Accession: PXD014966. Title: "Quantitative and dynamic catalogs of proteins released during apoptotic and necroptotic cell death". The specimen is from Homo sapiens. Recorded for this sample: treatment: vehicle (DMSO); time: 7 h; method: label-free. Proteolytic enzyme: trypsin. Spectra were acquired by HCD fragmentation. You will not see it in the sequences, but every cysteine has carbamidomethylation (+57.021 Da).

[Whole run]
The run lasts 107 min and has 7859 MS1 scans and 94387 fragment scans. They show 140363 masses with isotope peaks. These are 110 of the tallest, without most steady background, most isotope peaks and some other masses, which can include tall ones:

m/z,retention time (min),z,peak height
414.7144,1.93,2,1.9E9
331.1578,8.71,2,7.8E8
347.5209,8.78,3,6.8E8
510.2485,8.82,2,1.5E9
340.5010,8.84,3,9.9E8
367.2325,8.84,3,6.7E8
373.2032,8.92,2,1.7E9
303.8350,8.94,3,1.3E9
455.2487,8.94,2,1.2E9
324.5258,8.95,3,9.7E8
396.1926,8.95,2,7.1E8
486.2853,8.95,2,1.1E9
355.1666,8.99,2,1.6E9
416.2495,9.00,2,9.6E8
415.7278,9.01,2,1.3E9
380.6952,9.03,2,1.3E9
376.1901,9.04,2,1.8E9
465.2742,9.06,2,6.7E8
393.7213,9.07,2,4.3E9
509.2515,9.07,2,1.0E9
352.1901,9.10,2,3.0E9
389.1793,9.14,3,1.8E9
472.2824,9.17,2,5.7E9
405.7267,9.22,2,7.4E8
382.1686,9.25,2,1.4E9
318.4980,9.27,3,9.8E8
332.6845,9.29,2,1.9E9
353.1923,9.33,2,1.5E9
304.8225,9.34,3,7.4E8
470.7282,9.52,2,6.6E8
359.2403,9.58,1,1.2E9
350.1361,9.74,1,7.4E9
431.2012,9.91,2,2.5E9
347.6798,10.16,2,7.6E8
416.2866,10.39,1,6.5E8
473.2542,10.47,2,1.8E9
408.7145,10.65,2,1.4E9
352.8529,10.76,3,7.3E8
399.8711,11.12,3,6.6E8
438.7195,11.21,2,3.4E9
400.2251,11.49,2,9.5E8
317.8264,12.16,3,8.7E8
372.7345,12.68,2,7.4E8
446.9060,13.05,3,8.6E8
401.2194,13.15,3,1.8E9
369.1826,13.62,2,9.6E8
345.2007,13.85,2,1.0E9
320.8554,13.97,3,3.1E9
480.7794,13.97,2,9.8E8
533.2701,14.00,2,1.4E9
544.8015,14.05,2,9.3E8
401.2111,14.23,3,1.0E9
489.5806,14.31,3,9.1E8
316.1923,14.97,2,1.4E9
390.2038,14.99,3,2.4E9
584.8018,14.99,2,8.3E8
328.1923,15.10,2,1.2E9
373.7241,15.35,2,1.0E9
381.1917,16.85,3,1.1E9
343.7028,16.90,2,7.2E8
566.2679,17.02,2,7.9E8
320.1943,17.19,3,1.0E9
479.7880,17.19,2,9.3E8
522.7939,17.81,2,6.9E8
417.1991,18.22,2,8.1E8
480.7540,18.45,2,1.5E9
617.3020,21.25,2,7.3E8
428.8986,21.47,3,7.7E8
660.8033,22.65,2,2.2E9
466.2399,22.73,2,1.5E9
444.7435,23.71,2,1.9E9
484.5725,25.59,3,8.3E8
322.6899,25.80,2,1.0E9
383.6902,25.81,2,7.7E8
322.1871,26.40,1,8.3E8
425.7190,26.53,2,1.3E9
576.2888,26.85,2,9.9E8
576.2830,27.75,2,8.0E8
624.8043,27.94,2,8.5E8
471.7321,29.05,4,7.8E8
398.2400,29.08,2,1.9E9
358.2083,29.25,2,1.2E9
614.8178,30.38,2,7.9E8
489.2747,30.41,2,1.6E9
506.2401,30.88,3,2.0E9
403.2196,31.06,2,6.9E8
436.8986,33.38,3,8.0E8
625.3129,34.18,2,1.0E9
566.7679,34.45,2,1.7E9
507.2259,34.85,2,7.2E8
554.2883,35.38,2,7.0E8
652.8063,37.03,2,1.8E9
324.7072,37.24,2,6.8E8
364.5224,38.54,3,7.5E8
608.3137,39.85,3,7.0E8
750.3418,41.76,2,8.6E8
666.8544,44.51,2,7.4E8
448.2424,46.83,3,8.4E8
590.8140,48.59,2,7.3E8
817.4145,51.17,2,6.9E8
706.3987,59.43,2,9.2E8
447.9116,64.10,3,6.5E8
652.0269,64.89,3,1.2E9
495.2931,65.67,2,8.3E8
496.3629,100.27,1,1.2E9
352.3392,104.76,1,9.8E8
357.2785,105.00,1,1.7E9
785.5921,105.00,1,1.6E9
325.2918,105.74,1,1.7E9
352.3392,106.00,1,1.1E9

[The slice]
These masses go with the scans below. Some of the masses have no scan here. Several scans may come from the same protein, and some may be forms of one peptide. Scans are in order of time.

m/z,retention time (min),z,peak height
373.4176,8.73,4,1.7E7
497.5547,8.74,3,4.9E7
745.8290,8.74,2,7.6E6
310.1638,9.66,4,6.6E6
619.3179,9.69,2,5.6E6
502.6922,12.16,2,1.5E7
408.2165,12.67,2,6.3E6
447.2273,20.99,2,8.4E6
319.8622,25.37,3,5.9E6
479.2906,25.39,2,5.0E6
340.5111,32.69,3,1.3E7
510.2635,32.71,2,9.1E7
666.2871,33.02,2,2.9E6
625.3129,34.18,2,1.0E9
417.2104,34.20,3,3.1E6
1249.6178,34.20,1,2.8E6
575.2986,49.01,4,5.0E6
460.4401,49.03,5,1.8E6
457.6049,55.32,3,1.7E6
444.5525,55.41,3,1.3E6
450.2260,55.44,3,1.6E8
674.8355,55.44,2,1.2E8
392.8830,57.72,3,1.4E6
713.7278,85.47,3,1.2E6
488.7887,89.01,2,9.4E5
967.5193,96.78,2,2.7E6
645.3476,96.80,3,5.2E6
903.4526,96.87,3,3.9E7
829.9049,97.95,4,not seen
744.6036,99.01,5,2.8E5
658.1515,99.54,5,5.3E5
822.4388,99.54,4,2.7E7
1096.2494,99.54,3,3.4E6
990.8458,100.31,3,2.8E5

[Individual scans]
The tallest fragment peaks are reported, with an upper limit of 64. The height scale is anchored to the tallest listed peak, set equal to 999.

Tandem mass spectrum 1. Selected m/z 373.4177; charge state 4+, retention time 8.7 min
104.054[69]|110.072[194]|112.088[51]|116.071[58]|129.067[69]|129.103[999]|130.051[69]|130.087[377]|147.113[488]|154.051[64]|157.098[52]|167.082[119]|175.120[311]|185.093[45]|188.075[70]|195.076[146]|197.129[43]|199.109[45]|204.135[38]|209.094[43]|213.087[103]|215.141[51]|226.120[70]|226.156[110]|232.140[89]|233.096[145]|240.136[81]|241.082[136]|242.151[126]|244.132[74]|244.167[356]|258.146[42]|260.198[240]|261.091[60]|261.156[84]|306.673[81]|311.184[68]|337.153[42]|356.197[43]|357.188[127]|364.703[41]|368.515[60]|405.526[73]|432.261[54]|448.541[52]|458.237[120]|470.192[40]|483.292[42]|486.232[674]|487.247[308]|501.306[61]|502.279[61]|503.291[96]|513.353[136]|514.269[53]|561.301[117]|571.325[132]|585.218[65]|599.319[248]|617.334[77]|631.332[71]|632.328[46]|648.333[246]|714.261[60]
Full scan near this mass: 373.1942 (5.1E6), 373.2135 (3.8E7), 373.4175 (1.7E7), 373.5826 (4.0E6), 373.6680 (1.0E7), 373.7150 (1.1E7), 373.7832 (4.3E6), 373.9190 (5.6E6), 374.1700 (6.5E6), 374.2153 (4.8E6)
Interpreted peaks: 147.113 y1 +K, 244.167 y2 +P, 501.306 y4 +EK, 368.515 y9+++, 129.103 y1-H2O, 130.087 y1-NH3, 226.156 y2-H2O, 483.292 y4-H2O, 242.151 y4-H2O++, 306.673 y5-H2O++, 486.232 y8-NH3++, 241.082 b2-H2O
Candidate: EEEDKDDEEKPK
Confidence in the match: 0.90
From: Heat shock protein HSP 90-beta (HSP90AB1, P08238) (or a close relative)

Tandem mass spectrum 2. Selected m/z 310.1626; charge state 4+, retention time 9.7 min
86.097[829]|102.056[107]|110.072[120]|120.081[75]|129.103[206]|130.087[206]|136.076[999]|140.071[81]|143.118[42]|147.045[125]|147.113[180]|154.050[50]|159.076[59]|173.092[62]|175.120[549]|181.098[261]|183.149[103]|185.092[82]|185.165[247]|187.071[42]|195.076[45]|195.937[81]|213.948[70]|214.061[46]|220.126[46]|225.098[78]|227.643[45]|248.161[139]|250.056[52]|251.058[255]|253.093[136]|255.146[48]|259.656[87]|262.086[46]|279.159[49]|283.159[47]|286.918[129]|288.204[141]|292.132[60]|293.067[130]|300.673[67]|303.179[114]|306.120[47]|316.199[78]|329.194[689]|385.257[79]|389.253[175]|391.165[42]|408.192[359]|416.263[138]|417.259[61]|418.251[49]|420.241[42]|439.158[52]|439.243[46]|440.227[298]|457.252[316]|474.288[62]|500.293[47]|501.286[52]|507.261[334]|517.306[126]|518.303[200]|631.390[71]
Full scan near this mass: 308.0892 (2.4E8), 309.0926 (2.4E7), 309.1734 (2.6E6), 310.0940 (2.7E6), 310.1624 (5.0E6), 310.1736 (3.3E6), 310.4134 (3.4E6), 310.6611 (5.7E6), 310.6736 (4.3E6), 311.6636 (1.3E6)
Interpreted peaks: 147.113 y1 +K, 248.161 y2 +T, 518.303 y5 +GRG, 259.656 y5++, 631.390 y6 +I, 316.199 y6++, 187.071 b2 +AD, 129.103 y1-H2O, 130.087 y1-NH3, 500.293 y5-H2O, 420.241 y8-H2O++, 306.120 b3-H2O, 159.076 a2, 439.158 int. DHGE, 86.097 immonium L/I, 102.056 immonium E, 110.072 immonium H
Candidate: ADHGEPIGRGTK
Confidence in the match: 0.90
From: Heat shock protein HSP 90-beta (HSP90AB1, P08238) (or a close relative)

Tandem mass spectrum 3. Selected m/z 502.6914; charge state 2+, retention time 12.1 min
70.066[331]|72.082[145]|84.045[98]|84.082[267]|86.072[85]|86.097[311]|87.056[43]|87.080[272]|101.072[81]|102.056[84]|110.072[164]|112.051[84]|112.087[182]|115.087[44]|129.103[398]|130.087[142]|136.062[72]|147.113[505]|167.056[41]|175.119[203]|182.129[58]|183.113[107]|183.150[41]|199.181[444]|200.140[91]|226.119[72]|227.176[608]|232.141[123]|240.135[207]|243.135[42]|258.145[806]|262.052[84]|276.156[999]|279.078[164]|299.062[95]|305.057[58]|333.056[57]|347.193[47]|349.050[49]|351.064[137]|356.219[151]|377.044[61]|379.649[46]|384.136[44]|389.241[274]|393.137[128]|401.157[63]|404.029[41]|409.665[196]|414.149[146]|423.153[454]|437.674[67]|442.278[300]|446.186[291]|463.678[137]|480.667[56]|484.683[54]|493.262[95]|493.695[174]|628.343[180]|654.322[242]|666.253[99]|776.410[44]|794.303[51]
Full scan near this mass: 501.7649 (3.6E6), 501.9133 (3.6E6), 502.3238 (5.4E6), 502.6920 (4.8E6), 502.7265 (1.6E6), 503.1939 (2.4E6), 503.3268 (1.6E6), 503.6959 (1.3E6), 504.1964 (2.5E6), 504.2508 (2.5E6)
Interpreted peaks: 175.119 y1 +R, 232.141 y2 +G, 442.278 y4 +PI, 628.343 y6 +GE, 377.044 b3 +AD(fe)H, 349.050 a3, 70.066 immonium P, 84.045 immonium E-H2O, 86.097 immonium L/I, 102.056 immonium E, 110.072 immonium H, 112.087 immonium R-NH3
Candidate: ADHGEPIGR with an iron(III) ion in place of three protons (+52.911 Da); the site is not settled
Confidence in the match: 0.50
Could also be: another sequence or form [0.50]
From: Heat shock protein HSP 90-beta (HSP90AB1, P08238) (or a close relative), if the peptide is right

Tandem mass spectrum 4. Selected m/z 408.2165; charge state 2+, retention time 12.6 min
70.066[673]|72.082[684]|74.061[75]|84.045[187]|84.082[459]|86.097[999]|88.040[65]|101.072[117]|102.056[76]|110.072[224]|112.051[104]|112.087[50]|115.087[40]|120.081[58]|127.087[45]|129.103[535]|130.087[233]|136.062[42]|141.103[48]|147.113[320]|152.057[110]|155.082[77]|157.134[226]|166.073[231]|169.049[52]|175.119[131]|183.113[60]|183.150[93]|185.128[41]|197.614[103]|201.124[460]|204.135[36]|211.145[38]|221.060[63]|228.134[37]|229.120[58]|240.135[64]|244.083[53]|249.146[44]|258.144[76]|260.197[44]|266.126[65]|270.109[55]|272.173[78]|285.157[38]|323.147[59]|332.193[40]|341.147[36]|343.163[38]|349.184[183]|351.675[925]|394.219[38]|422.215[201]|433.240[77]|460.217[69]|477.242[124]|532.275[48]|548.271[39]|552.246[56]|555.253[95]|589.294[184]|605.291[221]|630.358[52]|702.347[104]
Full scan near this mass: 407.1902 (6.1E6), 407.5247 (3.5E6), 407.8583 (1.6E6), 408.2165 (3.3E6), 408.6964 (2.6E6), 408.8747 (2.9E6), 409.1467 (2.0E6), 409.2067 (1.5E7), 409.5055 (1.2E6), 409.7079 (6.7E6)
Interpreted peaks: 147.113 y1 +K, 433.240 y4 +ASQ, 548.271 y5 +D, 605.291 y6 +G, 702.347 y7 +P, 351.675 y7++, 211.145 b2 +LP, 129.103 y1-H2O, 130.087 y1-NH3, 258.144 y2-NH3, 266.126 y5-NH3++, 343.163 y7-NH3++, 183.150 a2, 270.109 int. PGD, 341.147 int. PGDA, 70.066 immonium P, 84.045 immonium Q-NH3, 84.082 immonium K-NH3, 86.097 immonium L/I, 88.040 immonium D, 101.072 immonium Q
Candidate: LPGDASQK
Confidence in the match: 0.98
From: mRNA-decapping enzyme 1A (DCP1A, Q9NPI6)

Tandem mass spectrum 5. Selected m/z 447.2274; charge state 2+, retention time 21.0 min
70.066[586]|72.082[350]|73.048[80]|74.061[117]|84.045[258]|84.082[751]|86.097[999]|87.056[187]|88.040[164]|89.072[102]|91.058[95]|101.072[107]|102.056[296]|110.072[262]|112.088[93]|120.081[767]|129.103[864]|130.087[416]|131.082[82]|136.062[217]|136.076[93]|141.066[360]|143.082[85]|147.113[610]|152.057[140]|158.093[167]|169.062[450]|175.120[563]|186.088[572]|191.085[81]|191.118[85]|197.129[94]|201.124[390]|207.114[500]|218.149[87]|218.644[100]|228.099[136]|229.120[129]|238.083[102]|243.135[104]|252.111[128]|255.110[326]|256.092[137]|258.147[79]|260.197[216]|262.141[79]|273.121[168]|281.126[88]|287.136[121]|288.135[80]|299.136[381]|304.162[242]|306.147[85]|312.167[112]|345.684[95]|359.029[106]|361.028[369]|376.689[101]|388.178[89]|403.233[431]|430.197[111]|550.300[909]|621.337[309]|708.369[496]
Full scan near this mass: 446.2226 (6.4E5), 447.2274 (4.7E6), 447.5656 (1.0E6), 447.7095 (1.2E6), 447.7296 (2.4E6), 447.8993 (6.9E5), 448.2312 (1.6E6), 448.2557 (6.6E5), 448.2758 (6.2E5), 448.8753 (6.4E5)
Interpreted peaks: 175.120 y1 +R, 304.162 y2 +E, 403.233 y3 +V, 550.300 y4 +F, 621.337 y5 +A, 708.369 y6 +S, 186.088 b2 +AN, 273.121 b3 +S, 287.136 y2-NH3, 345.684 y6-H2O++, 169.062 b2-NH3, 255.110 b3-H2O, 256.092 b3-NH3, 158.093 a2, 288.135 int. SAF-H2O, 306.147 int. SAF, 72.082 immonium V, 84.045 immonium E-H2O, 87.056 immonium N, 102.056 immonium E, 112.088 immonium R-NH3, 120.081 immonium F
Candidate: ANSAFVER
Confidence in the match: 0.99
From: Heat shock protein HSP 90-beta (HSP90AB1, P08238) (or a close relative)

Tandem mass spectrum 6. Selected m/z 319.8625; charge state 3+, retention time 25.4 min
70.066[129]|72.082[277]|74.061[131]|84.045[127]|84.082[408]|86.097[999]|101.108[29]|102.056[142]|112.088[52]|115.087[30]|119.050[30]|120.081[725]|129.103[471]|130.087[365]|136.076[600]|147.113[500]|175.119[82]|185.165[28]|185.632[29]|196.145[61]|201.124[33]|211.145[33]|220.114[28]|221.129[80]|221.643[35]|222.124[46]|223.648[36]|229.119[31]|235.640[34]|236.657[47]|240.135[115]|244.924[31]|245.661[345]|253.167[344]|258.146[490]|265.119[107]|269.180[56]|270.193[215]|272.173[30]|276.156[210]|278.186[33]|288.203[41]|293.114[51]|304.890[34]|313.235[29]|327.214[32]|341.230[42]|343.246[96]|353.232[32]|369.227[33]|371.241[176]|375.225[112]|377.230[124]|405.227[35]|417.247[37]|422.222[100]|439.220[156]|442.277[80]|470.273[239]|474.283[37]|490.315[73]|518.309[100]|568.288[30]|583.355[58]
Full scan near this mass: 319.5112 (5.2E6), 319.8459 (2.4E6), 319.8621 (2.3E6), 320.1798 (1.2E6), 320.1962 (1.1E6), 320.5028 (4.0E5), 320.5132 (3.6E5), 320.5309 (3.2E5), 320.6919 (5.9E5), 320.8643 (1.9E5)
Interpreted peaks: 147.113 y1 +K, 74.061 y1++, 276.156 y2 +E, 375.225 y3 +V, 270.193 b2 +LR, 341.230 b3 +A, 470.273 b4 +E, 235.640 b4++, 583.355 b5 +L, 129.103 y1-H2O, 130.087 y1-NH3, 258.146 y2-H2O, 253.167 b2-NH3, 313.235 a3, 442.277 a4, 201.124 int. VE-CO, 229.119 int. VE, 72.082 immonium V, 84.045 immonium E-H2O, 84.082 immonium K-NH3, 86.097 immonium L/I, 101.108 immonium K, 102.056 immonium E, 112.088 immonium R-NH3
Candidate: LRAELVEK
Confidence in the match: 0.99
From: Pre-mRNA-splicing factor ISY1 homolog (ISY1, Q9ULR0)

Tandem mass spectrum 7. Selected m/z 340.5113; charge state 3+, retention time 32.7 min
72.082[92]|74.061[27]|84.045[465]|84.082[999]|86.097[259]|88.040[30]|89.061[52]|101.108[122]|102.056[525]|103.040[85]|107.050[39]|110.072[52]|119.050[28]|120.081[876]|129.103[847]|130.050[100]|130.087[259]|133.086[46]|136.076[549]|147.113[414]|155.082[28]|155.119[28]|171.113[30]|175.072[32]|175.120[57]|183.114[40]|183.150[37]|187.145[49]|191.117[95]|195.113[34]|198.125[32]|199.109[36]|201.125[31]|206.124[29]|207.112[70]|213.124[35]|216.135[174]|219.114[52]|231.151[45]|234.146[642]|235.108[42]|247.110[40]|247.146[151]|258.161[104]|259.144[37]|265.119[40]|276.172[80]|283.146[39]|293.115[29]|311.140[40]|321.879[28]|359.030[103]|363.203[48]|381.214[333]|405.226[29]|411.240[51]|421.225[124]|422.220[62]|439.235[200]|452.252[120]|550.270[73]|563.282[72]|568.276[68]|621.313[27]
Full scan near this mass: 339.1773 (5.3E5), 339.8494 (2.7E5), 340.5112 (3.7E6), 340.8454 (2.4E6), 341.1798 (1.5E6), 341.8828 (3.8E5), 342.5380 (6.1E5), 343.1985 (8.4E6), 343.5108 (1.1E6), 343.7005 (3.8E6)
Interpreted peaks: 147.113 y1 +K, 74.061 y1++, 234.146 y2 +S, 381.214 y3 +F, 452.252 y4 +A, 276.172 b2 +KF, 439.235 b3 +Y, 568.276 b4 +E, 129.103 y1-H2O, 130.087 y1-NH3, 216.135 y2-H2O, 363.203 y3-H2O, 563.282 y5-H2O, 258.161 b2-H2O, 259.144 b2-NH3, 421.225 b3-H2O, 550.270 b4-H2O, 101.108 a1, 411.240 a3, 191.117 int. AF-CO, 207.112 int. FS-CO, 219.114 int. AF, 235.108 int. FS, 265.119 int. YE-CO, 283.146 int. FY-CO, 293.115 int. YE, 311.140 int. FY, 84.045 immonium E-H2O, 84.082 immonium K-NH3, 102.056 immonium E, 120.081 immonium F, 136.076 immonium Y
Candidate: KFYEAFSK
Confidence in the match: 0.99
From: Heat shock protein HSP 90-beta (HSP90AB1, P08238)

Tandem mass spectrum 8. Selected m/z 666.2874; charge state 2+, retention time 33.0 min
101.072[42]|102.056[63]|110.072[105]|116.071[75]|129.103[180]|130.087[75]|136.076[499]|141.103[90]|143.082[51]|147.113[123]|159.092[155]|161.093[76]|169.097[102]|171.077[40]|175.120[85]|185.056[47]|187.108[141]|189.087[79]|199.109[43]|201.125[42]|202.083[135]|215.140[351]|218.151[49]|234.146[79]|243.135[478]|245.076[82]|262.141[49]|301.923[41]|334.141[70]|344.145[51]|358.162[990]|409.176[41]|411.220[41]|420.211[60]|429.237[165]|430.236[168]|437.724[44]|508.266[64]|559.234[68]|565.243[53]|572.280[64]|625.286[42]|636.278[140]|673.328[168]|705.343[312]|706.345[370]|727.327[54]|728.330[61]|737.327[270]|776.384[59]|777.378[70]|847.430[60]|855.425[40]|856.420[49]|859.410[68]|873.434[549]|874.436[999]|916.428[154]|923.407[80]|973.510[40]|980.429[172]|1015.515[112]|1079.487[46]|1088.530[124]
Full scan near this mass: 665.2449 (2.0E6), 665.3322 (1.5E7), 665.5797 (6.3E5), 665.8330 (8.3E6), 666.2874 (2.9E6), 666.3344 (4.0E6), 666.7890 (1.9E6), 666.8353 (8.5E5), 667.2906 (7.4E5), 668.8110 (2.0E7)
Interpreted peaks: 175.120 y1 +R, 565.243 y4 +NM(ox)E, 636.278 y5 +A, 737.327 y6 +T, 923.407 y7 +W, 980.429 y8 +G, 189.087 b2 +ST, 409.176 b4 +YG, 572.280 y5-CH4SO, 673.328 y6-CH4SO, 859.410 y7-CH4SO, 916.428 y8-CH4SO, 1079.487 y9-CH4SO, 171.077 b2-H2O, 334.141 b3-H2O, 161.093 a2, 102.056 immonium E, 136.076 immonium Y, 159.092 immonium W
Candidate: STYGWTANM(ox)ER
Confidence in the match: 0.99
From: Heat shock protein HSP 90-beta (HSP90AB1, P08238) (or a close relative)
Probable second peptide in the scan: IEDVPAPSTSADK (2+), giving 147.113 y1, 243.135 b2, 262.141 y2, 358.162 b3, 420.211 y4, 705.343 y7, 776.384 y8, 873.434 y9

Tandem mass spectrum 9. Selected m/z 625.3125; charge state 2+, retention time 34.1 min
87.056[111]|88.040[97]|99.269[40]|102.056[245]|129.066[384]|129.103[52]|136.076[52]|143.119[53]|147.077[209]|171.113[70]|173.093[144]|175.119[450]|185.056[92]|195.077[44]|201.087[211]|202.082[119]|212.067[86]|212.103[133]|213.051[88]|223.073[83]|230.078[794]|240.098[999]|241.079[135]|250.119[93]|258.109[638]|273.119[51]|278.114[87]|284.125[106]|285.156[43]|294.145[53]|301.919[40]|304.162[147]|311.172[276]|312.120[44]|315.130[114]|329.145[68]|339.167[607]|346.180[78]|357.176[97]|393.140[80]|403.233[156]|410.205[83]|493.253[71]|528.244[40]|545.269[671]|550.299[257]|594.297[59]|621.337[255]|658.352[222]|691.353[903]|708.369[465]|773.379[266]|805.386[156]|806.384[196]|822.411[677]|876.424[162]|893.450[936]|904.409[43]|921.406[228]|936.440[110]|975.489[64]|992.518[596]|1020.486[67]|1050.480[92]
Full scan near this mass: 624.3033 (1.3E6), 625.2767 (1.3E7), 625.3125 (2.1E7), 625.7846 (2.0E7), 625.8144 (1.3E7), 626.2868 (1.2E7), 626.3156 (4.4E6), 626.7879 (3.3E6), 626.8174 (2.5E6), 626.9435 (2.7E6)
Against scan 5, the neutral mass is about 356.17 Da heavier. Recurring here: scan 5's y1, y2, y3, y4, y5 and y6.
Interpreted peaks: 175.119 y1 +R, 304.162 y2 +E, 403.233 y3 +V, 550.299 y4 +F, 621.337 y5 +A, 311.172 y5++, 708.369 y6 +S, 822.411 y7 +N, 893.450 y8 +A, 992.518 y9 +V, 258.109 b2 +EQ, 357.176 b3 +V, 805.386 y7-NH3, 876.424 y8-NH3, 975.489 y9-NH3, 240.098 b2-H2O, 241.079 b2-NH3, 339.167 b3-H2O, 410.205 b4-H2O, 102.056 a1, 143.119 int. VA-CO, 171.113 int. VA, 202.082 int. NS, 273.119 int. ANS, 285.156 int. VAN, 87.056 immonium N
Candidate: EQVANSAFVER
Confidence in the match: 0.99
From: Heat shock protein HSP 90-beta (HSP90AB1, P08238) (or a close relative)
Probable second peptide in the scan: AENYDIPSADR (2+), giving 201.087 b2, 315.130 b3, 545.269 y5, 658.352 y6, 773.379 y7, 936.440 y8

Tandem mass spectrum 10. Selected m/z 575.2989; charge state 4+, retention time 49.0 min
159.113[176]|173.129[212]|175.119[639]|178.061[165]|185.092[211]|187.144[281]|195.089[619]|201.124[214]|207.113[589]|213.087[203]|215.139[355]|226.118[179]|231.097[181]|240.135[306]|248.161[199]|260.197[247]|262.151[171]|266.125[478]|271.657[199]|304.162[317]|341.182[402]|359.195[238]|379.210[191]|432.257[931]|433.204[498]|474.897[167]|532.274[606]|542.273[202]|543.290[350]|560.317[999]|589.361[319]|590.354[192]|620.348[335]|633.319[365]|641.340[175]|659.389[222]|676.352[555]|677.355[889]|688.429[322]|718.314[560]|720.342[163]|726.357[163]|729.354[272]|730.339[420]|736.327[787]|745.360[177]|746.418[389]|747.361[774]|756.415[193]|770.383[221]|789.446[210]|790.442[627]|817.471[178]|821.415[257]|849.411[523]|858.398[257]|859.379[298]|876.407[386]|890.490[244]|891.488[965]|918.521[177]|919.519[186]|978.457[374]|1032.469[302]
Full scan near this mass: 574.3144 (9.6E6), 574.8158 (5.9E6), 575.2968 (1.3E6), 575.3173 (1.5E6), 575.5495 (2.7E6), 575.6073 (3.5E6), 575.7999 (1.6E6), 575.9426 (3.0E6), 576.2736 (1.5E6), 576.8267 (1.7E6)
Interpreted peaks: 175.119 y1 +R, 262.151 y2 +S, 432.257 y4 +GL, 560.317 y5 +Q, 659.389 y6 +V, 746.418 y7 +S, 195.089 b2 +GH, 266.125 b3 +A, 379.210 b4 +L, 542.273 b5 +Y, 641.340 b6 +V, 770.383 b7 +E, 720.342 b14++, 543.290 y5-NH3, 271.657 y5-H2O++
Candidate: GHALYVEPHGHGPSLSVQGLSR
Confidence in the match: 0.99
From: Zinc transporter ZIP3 (SLC39A3, Q9BRY0)
Probable second peptide in the scan: ERDFTSLENTVEER (3+), giving 304.162 y2, 433.204 y3, 532.274 y4, 633.319 y5, 736.327 b6, 747.361 y6, 849.411 b7, 876.407 y7, 978.457 b8

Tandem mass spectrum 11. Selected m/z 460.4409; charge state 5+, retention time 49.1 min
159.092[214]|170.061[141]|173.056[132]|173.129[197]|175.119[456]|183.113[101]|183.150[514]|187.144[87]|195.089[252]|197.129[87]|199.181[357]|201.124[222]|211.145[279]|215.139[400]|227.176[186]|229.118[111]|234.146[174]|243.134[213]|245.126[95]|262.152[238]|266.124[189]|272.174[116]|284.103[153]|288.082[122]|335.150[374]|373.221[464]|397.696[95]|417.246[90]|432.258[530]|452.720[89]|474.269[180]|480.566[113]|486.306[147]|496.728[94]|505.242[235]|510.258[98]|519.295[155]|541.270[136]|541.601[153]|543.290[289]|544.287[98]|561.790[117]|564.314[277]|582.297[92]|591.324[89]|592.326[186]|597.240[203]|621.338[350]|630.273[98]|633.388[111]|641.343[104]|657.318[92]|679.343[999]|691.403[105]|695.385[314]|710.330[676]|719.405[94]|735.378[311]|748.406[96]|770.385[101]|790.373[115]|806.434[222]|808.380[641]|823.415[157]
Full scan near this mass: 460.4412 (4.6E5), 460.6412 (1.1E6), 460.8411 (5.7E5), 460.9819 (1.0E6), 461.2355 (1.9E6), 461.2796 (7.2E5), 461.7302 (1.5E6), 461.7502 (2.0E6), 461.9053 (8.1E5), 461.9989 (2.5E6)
Same neutral mass as scan 10, at another charge and at about the same time. Recurring here: scan 10's b2, b3, b6, b7, y1, y2 and y4.
Interpreted peaks: 175.119 y1 +R, 262.152 y2 +S, 432.258 y4 +GL, 195.089 b2 +GH, 266.124 b3 +A, 641.343 b6 +LYV, 770.385 b7 +E, 480.566 b14+++, 245.126 y2-NH3, 543.290 y5-NH3
Candidate: GHALYVEPHGHGPSLSVQGLSR
Confidence in the match: 0.90
From: Zinc transporter ZIP3 (SLC39A3, Q9BRY0)
Probable second peptide in the scan: IEDFLER (2+), giving 243.134 b2, 417.246 y3, 564.314 y4, 679.343 y5, 808.380 y6

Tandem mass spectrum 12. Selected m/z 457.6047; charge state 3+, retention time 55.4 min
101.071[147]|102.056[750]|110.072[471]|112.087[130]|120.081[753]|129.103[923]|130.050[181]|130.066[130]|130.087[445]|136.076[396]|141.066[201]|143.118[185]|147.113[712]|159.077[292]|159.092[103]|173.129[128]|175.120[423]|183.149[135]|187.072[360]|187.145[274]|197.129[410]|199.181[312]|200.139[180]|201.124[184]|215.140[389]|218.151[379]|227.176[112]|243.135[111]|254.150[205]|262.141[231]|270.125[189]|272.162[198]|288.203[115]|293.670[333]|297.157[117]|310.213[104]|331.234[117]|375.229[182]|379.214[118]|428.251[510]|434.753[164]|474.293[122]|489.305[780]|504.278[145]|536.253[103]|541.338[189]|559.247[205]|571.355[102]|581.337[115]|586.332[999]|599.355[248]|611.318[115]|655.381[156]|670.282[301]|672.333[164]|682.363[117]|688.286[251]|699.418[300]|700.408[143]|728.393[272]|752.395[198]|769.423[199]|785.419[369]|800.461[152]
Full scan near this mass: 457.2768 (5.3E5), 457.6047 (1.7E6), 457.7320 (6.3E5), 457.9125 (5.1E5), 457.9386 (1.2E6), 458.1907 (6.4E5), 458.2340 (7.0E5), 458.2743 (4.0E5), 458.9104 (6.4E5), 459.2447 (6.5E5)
Interpreted peaks: 147.113 y1 +K, 218.151 y2 +A, 331.234 y3 +I, 489.305 y5 +GT, 200.139 b2 +KA, 428.251 b4 +DL, 541.338 b5 +I, 655.381 b6 +N, 769.423 b7 +N, 129.103 y1-H2O, 130.087 y1-NH3, 201.124 y2-NH3, 297.157 b3-H2O, 752.395 b7-NH3, 254.150 int. LGT-H2O, 272.162 int. LGT
Candidate: KADLINNLGTIAK
Confidence in the match: 0.99
From: Heat shock protein HSP 90-beta (HSP90AB1, P08238) (or a close relative)

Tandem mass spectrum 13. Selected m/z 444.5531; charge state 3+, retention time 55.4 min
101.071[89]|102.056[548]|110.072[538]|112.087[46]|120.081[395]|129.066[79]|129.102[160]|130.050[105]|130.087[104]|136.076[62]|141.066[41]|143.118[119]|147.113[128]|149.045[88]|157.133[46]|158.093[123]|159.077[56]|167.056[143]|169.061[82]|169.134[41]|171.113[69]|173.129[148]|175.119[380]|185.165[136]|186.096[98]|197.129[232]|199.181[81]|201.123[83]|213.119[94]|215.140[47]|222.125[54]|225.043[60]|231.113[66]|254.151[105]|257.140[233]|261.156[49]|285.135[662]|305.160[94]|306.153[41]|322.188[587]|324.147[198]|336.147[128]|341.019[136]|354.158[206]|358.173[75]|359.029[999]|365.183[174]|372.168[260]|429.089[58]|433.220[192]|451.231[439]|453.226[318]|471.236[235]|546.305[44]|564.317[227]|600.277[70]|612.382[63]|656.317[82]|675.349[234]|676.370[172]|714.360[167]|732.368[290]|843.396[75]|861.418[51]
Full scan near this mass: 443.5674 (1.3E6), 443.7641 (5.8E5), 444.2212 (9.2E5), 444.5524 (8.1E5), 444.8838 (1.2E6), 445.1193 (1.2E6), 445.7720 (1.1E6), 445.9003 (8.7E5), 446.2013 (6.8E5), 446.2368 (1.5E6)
Interpreted peaks: 175.119 y1 +R, 322.188 y2 +F, 451.231 y3 +E, 564.317 y4 +L, 675.349 y5 +Q(-nh3), 732.368 y6 +G, 861.418 y7 +E, 285.135 b2 +HF, 372.168 b3 +S, 471.236 b4 +V, 600.277 b5 +E, 158.093 y1-NH3, 305.160 y2-NH3, 433.220 y3-H2O, 546.305 y4-H2O, 714.360 y6-H2O, 358.173 y6-NH3++, 843.396 y7-H2O, 354.158 b3-H2O, 453.226 b4-H2O, 257.140 a2, 141.066 int. GQ(-nh3)-CO, 169.061 int. GQ(-nh3), 102.056 immonium E, 110.072 immonium H, 112.087 immonium R-NH3, 120.081 immonium F
Candidate: HFSVEGQ(-nh3)LEFR
Confidence in the match: 0.75
Could also be: another sequence or form [0.25]
From: Heat shock protein HSP 90-beta (HSP90AB1, P08238) (or a close relative), if the peptide is right

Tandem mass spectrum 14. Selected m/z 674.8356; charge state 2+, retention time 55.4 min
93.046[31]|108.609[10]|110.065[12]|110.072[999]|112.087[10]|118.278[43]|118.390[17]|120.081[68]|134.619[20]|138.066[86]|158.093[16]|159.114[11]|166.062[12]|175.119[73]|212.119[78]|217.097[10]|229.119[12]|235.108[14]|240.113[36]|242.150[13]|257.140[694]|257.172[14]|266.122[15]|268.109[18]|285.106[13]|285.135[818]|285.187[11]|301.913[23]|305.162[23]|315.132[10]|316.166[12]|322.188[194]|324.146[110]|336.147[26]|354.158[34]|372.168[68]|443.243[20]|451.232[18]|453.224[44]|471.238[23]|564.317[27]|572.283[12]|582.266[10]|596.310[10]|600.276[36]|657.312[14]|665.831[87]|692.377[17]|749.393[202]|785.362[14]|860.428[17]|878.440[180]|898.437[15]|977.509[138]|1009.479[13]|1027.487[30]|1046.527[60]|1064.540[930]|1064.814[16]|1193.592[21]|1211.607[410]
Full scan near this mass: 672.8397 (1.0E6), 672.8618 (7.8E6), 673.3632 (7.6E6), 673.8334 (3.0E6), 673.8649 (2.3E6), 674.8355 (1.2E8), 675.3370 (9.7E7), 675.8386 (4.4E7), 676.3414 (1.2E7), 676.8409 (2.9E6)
Interpreted peaks: 175.119 y1 +R, 322.188 y2 +F, 451.232 y3 +E, 564.317 y4 +L, 692.377 y5 +Q, 749.393 y6 +G, 878.440 y7 +E, 977.509 y8 +V, 1064.540 y9 +S, 1211.607 y10 +F, 285.135 b2 +HF, 372.168 b3 +S, 471.238 b4 +V, 600.276 b5 +E, 785.362 b7 +GQ, 898.437 b8 +L, 1027.487 b9 +E, 158.093 y1-NH3, 305.162 y2-NH3, 860.428 y7-H2O, 1046.527 y9-H2O, 1193.592 y10-H2O, 354.158 b3-H2O, 453.224 b4-H2O, 582.266 b5-H2O, 1009.479 b9-H2O, 257.140 a2, 443.243 a4, 572.283 a5, 665.831 precursor-H2O++, 217.097 int. FS-H2O, 229.119 int. VE, 235.108 int. FS, 242.150 int. QL, 315.132 int. EGQ, 110.072 immonium H, 112.087 immonium R-NH3, 120.081 immonium F
Candidate: HFSVEGQLEFR
Confidence in the match: 0.99
From: Heat shock protein HSP 90-beta (HSP90AB1, P08238) (or a close relative)

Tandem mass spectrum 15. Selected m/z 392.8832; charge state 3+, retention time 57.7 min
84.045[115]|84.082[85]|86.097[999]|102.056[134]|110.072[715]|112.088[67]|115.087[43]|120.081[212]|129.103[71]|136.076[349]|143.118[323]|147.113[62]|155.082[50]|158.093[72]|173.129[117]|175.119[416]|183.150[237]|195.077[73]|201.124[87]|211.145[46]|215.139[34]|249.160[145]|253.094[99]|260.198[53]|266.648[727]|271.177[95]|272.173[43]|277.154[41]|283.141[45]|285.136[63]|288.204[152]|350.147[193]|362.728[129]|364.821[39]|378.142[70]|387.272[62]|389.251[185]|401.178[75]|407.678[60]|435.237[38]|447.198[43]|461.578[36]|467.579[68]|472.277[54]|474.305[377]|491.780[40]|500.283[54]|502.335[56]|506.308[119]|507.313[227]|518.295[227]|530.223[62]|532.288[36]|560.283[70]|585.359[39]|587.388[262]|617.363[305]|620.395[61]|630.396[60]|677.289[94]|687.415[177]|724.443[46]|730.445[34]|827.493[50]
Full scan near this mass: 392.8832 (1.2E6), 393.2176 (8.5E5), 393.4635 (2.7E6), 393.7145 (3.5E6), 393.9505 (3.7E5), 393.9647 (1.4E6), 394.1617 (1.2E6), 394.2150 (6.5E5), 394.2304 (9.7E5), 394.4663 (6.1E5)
Interpreted peaks: 175.119 y1 +R, 288.204 y2 +L, 389.251 y3 +T, 518.295 y4 +E, 617.363 y5 +V, 730.445 y6 +I, 827.493 y7 +P, 350.147 b3 +PDH, 447.198 b4 +P, 560.283 b5 +I, 158.093 y1-NH3, 271.177 y2-NH3, 500.283 y4-H2O, 195.077 b2-H2O, 532.288 a5, 84.045 immonium E-H2O, 86.097 immonium L/I, 102.056 immonium E, 110.072 immonium H, 112.088 immonium R-NH3
Candidate: PDHPIVETLR
Confidence in the match: 0.99
From: Heat shock protein HSP 90-beta (HSP90AB1, P08238)

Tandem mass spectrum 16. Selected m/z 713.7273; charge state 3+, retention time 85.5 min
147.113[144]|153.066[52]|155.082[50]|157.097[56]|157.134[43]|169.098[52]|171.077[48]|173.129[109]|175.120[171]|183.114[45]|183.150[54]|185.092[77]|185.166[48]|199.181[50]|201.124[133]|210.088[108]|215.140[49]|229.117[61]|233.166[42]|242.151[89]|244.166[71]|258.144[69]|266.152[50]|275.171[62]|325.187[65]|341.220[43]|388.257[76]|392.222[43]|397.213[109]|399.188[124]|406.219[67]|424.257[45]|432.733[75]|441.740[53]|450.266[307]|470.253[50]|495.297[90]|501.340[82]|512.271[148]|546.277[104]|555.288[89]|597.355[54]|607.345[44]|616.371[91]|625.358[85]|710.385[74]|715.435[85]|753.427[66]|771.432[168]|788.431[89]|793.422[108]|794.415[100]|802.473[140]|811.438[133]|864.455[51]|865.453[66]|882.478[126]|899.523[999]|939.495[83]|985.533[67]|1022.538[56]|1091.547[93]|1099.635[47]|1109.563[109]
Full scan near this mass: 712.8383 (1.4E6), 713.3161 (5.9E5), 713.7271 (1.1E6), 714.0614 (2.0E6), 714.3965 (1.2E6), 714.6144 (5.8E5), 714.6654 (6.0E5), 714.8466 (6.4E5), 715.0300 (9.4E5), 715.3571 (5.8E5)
Interpreted peaks: 147.113 y1 +K, 275.171 y2 +Q, 388.257 y3 +L, 501.340 y4 +L, 616.371 y5 +D, 715.435 y6 +V, 802.473 y7 +S, 899.523 y8 +P, 450.266 y8++, 1099.635 y10 +SL, 169.098 b2 +AP, 495.297 b5 +LNV, 710.385 b7 +TN, 811.438 b8 +T, 882.478 b9 +A, 939.495 b10 +G, 258.144 y2-NH3, 793.422 b8-H2O, 794.415 b8-NH3, 864.455 b9-H2O, 865.453 b9-NH3, 1022.538 b11-H2O, 1109.563 b12-H2O, 157.097 int. PS-CO, 173.129 int. VT-CO, 183.114 int. VT-H2O, 185.092 int. PS, 201.124 int. VT, 229.117 int. DL, 242.151 int. LQ, 325.187 int. PLN, 399.188 int. PSVD, 424.257 int. PLNV, 512.271 int. PSVDL, 625.358 int. PSVDLL
Candidate: APLNVTNTAGTSLPSVDLLQK
Confidence in the match: 0.99
From: mRNA-decapping enzyme 1A (DCP1A, Q9NPI6)

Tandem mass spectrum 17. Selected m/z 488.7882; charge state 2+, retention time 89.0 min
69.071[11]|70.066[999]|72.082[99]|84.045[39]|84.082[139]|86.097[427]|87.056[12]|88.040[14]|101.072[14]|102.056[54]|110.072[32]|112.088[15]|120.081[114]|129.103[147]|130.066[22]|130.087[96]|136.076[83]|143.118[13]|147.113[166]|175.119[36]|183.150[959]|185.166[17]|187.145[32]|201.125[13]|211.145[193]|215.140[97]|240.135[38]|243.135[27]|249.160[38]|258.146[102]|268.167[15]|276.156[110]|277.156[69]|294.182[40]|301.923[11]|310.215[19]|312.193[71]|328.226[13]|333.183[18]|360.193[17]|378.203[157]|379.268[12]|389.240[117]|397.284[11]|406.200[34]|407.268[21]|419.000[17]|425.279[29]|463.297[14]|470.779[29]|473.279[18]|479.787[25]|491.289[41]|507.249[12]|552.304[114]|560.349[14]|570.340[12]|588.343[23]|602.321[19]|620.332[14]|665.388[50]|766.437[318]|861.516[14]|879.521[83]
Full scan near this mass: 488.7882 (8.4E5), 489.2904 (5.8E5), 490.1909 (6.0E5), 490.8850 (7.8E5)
Interpreted peaks: 147.113 y1 +K, 276.156 y2 +E, 389.240 y3 +L, 552.304 y4 +Y, 665.388 y5 +L, 766.437 y6 +T, 879.521 y7 +I, 211.145 b2 +PI, 312.193 b3 +T, 425.279 b4 +L, 588.343 b5 +Y, 129.103 y1-H2O, 130.087 y1-NH3, 258.146 y2-H2O, 861.516 y7-H2O, 294.182 b3-H2O, 407.268 b4-H2O, 183.150 a2, 397.284 a4, 560.349 a5, 479.787 precursor-H2O++, 187.145 int. IT-CO, 215.140 int. IT, 243.135 int. LE, 249.160 int. LY-CO, 277.156 int. LY, 310.215 int. ITL-H2O, 328.226 int. ITL, 360.193 int. TLY-H2O, 378.203 int. TLY, 406.200 int. YLE, 491.289 int. ITLY, 70.066 immonium P, 84.045 immonium E-H2O, 84.082 immonium K-NH3, 86.097 immonium L/I, 102.056 immonium E, 136.076 immonium Y
Candidate: PITLYLEK
Confidence in the match: 0.99
From: Heat shock protein HSP 90-beta (HSP90AB1, P08238) (or a close relative)

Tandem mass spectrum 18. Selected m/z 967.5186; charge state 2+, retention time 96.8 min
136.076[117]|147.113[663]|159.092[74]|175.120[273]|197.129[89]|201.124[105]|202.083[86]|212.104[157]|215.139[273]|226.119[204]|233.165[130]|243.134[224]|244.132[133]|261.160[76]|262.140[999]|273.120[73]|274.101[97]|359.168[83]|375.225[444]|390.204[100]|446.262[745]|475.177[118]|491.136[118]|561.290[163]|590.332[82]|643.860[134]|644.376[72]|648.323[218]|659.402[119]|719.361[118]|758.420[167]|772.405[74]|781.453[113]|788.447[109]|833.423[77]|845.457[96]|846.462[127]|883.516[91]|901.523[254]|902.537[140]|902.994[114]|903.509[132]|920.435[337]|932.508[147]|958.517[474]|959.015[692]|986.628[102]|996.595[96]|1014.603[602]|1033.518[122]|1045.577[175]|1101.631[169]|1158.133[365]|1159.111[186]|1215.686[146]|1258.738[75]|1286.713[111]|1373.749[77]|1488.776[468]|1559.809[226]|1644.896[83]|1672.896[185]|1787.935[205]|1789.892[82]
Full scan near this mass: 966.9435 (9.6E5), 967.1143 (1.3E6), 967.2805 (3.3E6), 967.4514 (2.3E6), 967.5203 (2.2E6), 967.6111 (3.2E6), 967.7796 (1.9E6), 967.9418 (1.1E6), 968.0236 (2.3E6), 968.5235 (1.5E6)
Interpreted peaks: 147.113 y1 +K, 262.140 y2 +D, 375.225 y3 +L, 446.262 y4 +A, 561.290 y5 +D, 648.323 y6 +S, 719.361 y7 +A, 920.435 y9 +SN, 1033.518 y10 +I, 846.462 y15++, 902.994 y16++ +I, 243.134 b2 +EI, 390.204 b3 +F, 901.523 b7, 1014.603 b8 +I, 1101.631 b9 +S, 1215.686 b10 +N, 1286.713 b11 +A, 643.860 b11++, 1373.749 b12 +S, 1488.776 b13 +D, 1559.809 b14 +A, 1672.896 b15 +L, 1787.935 b16 +D, 244.132 y2-H2O, 996.595 b8-H2O, 215.139 a2, 1644.896 a15, 958.517 precursor-H2O++, 201.124 int. IS, 202.083 int. SN, 233.165 int. IF-CO, 261.160 int. IF, 273.120 int. SNA, 959.015 precursor-H2O++ M+1
Candidate: EIFLRELISNASDALDK
Confidence in the match: 0.99
From: Heat shock protein HSP 90-beta (HSP90AB1, P08238) (or a close relative)

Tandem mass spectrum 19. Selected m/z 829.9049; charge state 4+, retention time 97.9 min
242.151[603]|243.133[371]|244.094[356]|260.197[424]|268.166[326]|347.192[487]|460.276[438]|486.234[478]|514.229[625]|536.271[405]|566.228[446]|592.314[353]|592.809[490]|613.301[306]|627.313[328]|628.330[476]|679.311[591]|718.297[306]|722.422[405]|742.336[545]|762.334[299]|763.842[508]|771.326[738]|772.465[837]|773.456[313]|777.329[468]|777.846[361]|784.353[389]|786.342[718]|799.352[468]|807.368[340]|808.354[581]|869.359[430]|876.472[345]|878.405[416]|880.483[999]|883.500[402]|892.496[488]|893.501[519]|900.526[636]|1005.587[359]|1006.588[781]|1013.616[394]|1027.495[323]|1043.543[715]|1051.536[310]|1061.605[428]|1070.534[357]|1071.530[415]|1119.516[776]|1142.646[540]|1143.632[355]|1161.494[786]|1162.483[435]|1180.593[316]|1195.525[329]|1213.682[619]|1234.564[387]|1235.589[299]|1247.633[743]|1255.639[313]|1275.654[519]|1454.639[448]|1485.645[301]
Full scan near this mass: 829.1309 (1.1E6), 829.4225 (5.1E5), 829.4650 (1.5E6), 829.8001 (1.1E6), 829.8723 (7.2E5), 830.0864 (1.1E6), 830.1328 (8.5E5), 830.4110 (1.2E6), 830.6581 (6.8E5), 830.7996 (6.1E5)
Interpreted peaks: 347.192 y3 +AEK, 880.483 y8, 1043.543 y9 +Y, 1247.633 y11 +GF, 1255.639 y24++, 566.228 b5, 679.311 b6 +L, 807.368 b7 +Q, 878.405 b8 +A, 1234.564 b12
Candidate: AFM(ox)EALQAGADISM(ox)IGQFGVGFYSAYLVAEK
Confidence in the match: 0.90
From: Heat shock protein HSP 90-beta (HSP90AB1, P08238) (or a close relative)

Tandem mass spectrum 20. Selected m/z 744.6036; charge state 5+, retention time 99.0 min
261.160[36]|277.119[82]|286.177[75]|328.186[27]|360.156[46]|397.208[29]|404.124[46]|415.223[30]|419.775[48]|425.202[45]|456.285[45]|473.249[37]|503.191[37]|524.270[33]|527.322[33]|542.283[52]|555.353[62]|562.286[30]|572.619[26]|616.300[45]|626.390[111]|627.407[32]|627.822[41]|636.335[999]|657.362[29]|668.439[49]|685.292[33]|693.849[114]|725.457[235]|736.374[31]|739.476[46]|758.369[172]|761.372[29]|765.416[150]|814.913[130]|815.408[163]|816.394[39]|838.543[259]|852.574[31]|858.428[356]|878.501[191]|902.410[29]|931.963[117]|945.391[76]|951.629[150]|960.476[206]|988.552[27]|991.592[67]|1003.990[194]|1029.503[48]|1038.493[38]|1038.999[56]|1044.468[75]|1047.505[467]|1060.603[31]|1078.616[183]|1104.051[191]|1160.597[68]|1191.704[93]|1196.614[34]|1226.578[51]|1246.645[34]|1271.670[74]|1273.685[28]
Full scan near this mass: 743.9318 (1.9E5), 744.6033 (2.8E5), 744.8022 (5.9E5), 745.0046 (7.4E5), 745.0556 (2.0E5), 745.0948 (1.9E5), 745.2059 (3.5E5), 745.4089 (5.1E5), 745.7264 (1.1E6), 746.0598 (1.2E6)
Interpreted peaks: 1271.670 y10, 636.335 y10++, 693.849 y11++ +D, 758.369 y12++ +E, 814.913 y13++ +L, 858.428 y14++ +S, 572.619 y14+++, 931.963 y15++ +F, 960.476 y16++ +G, 1003.990 y17++ +S, 1047.505 y18++ +S, 1104.051 y19++ +L, 736.374 y19+++, 1160.597 y20++ +L, 1246.645 y22++ +TA, 527.322 b5, 626.390 b6 +V, 725.457 b7 +V, 838.543 b8 +L, 419.775 b8++, 951.629 b9 +L, 627.822 y10-NH3++, 1038.493 y18-H2O++, 1038.999 y18-NH3++, 397.208 b4-NH3, 261.160 int. LF, 277.119 int. FE, 286.177 int. TAL, 328.186 int. DLV, 415.223 int. ETAL, 456.285 int. VKDL, 815.408 y13++ M+1
Candidate: AVKDLVVLLFETALLSSGFSLEDPQTHSNRIYR
Confidence in the match: 0.99
From: Heat shock protein HSP 90-beta (HSP90AB1, P08238)

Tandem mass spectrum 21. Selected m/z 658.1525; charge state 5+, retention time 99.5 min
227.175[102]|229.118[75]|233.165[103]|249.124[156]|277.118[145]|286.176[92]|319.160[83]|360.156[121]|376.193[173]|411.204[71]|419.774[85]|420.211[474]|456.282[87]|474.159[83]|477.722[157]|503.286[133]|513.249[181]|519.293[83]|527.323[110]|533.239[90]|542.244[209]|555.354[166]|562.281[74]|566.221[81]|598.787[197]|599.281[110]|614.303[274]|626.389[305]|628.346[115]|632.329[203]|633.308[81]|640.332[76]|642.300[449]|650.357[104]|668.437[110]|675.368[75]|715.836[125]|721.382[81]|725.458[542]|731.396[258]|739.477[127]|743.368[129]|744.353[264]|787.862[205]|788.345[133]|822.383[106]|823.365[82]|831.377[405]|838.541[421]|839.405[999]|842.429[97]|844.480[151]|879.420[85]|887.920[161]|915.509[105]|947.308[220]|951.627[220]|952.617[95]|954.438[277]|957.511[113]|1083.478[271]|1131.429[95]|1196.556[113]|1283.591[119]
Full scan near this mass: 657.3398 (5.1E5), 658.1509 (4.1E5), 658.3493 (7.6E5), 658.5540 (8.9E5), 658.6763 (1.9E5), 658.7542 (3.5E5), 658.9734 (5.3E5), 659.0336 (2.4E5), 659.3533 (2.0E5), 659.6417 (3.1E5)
Relative to scan 20, this peptide measures about 432.26 Da lighter. Shared peaks include that scan's b5, b6, b7, b8, b8++ and b9. Moved by the same mass, divided by the ion's charge: that scan's y10 to 839.405 (y7 here), y10++ to 420.211 (y7++ here), y11++ to 477.722 (y8++ here), y12++ to 542.244 (y9++ here), y13++ to 598.787 (y10++ here).
Interpreted peaks: 376.193 y3 +SNR, 513.249 y4 +H, 614.303 y5 +T, 839.405 y7 +PQ, 420.211 y7++, 954.438 y8 +D, 477.722 y8++, 1083.478 y9 +E, 542.244 y9++, 1196.556 y10 +L, 598.787 y10++, 1283.591 y11 +S, 642.300 y11++, 715.836 y12++ +F, 744.353 y13++ +G, 787.862 y14++ +S, 831.377 y15++ +S, 887.920 y16++ +L, 527.323 b5, 626.389 b6 +V, 725.458 b7 +V, 838.541 b8 +L, 419.774 b8++, 951.627 b9 +L, 822.383 y7-NH3, 411.204 y7-H2O++, 533.239 y9-H2O++, 879.420 y16-NH3++, 227.175 int. LL, 229.118 int. DL, 249.124 int. FE-CO, 277.118 int. FE, 286.176 int. TAL, 456.282 int. VKDL, 503.286 int. LLFE
Candidate: AVKDLVVLLFETALLSSGFSLEDPQTHSNR
Confidence in the match: 0.99
From: Heat shock protein HSP 90-beta (HSP90AB1, P08238)

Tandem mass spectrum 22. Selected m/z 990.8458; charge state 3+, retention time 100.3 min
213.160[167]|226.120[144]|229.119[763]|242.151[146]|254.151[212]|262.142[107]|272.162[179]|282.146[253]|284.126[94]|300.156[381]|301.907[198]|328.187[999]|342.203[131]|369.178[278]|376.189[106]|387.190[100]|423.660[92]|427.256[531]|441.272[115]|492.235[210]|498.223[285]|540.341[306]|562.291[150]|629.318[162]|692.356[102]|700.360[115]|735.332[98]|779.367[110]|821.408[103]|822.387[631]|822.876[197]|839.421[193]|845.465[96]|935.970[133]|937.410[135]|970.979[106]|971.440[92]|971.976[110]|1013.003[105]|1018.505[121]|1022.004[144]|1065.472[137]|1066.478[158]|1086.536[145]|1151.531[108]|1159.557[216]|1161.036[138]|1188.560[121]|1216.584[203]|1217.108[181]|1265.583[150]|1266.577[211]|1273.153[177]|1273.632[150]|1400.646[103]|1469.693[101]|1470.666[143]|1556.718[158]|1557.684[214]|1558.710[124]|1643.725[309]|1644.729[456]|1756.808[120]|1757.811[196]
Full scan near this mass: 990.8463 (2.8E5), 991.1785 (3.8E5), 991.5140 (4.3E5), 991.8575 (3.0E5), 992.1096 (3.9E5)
Interpreted peaks: 376.189 y3 +SNR, 839.421 y7, 1065.472 y9 +ED(-h2o), 1265.583 y11 +SL, 1469.693 y13 +GF, 735.332 y13++, 1556.718 y14 +S, 1643.725 y15 +S, 822.387 y15++, 1756.808 y16 +L, 970.979 y18++ +AL, 1159.557 y21++ +FET, 229.119 b2 +DL, 328.187 b3 +V, 427.256 b4 +V, 540.341 b5 +L, 821.408 y7-H2O, 1013.003 y19-NH3++, 213.160 int. LV, 226.120 int. PQ, 1066.478 y9 M+1, 1266.577 y11 M+1, 1644.729 y15 M+1, 1757.811 y16 M+1
Candidate: DLVVLLFETALLSSGFSLED(-h2o)PQTHSNR
Confidence in the match: 0.50
Could also be: DLVVLLFETALLSSGFSLE(-h2o)DPQTHSNR [0.25]; DLVVLLFETALLSSGFSLEDPQT(-h2o)HSNR [0.10]; another sequence or form [0.15]
From: Heat shock protein HSP 90-beta (HSP90AB1, P08238)

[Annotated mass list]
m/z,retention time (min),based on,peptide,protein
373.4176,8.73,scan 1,EEEDKDDEEKPK,HSP90AB1 (or a close relative)
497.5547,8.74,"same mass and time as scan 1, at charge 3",EEEDKDDEEKPK,HSP90AB1 (or a close relative)
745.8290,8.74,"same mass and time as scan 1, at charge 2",EEEDKDDEEKPK,HSP90AB1 (or a close relative)
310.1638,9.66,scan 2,ADHGEPIGRGTK,HSP90AB1 (or a close relative)
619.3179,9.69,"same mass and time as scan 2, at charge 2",ADHGEPIGRGTK,HSP90AB1 (or a close relative)
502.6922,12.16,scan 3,ADHGEPIGR with an iron(III) ion in place of three protons (+52.911 Da); the site is not settled (uncertain),"HSP90AB1 (or a close relative), if the peptide is right"
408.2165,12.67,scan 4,LPGDASQK,DCP1A
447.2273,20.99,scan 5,ANSAFVER,HSP90AB1 (or a close relative)
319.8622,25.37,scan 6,LRAELVEK,ISY1
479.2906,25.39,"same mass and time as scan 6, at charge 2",LRAELVEK,ISY1
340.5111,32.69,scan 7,KFYEAFSK,HSP90AB1
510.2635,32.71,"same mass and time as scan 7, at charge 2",KFYEAFSK,HSP90AB1
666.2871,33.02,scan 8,STYGWTANM(ox)ER,HSP90AB1 (or a close relative)
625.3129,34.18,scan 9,EQVANSAFVER,HSP90AB1 (or a close relative)
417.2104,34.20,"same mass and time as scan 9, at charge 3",EQVANSAFVER,HSP90AB1 (or a close relative)
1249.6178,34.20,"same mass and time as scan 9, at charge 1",EQVANSAFVER,HSP90AB1 (or a close relative)
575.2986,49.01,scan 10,GHALYVEPHGHGPSLSVQGLSR,SLC39A3
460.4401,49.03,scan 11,GHALYVEPHGHGPSLSVQGLSR,SLC39A3
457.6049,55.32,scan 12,KADLINNLGTIAK,HSP90AB1 (or a close relative)
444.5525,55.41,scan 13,HFSVEGQ(-nh3)LEFR (uncertain),"HSP90AB1 (or a close relative), if the peptide is right"
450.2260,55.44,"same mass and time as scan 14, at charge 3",HFSVEGQLEFR,HSP90AB1 (or a close relative)
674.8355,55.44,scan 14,HFSVEGQLEFR,HSP90AB1 (or a close relative)
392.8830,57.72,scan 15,PDHPIVETLR,HSP90AB1
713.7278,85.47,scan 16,APLNVTNTAGTSLPSVDLLQK,DCP1A
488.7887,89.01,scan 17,PITLYLEK,HSP90AB1 (or a close relative)
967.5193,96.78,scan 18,EIFLRELISNASDALDK,HSP90AB1 (or a close relative)
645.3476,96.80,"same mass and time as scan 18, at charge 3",EIFLRELISNASDALDK,HSP90AB1 (or a close relative)
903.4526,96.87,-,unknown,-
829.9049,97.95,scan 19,AFM(ox)EALQAGADISM(ox)IGQFGVGFYSAYLVAEK,HSP90AB1 (or a close relative)
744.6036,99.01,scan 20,AVKDLVVLLFETALLSSGFSLEDPQTHSNRIYR,HSP90AB1
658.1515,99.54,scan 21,AVKDLVVLLFETALLSSGFSLEDPQTHSNR,HSP90AB1
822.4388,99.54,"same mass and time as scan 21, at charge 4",AVKDLVVLLFETALLSSGFSLEDPQTHSNR,HSP90AB1
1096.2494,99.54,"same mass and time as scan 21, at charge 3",AVKDLVVLLFETALLSSGFSLEDPQTHSNR,HSP90AB1
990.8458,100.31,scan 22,DLVVLLFETALLSSGFSLED(-h2o)PQTHSNR (site uncertain),HSP90AB1

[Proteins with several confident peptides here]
- Scans 1, 2, 5, 7, 8, 9, 12, 14, 15, 17, 18, 19, 20, 21 and 22: 15 peptides of Heat shock protein HSP 90-beta (HSP90AB1, P08238). These scans cover residues 37-53, 95-107, 112-142, 169-180, 212-219, 238-249, 320-330, 428-435, 492-502, 594-604, 630-639 and 650-682 of its 724 residues. 10 of the peptides could also come from a close relative. Scans 3 and 13 may belong here too.
- Scans 4 and 16: 2 peptides of mRNA-decapping enzyme 1A (DCP1A, Q9NPI6). These scans cover residues 245-252 and 377-397 of its 582 residues.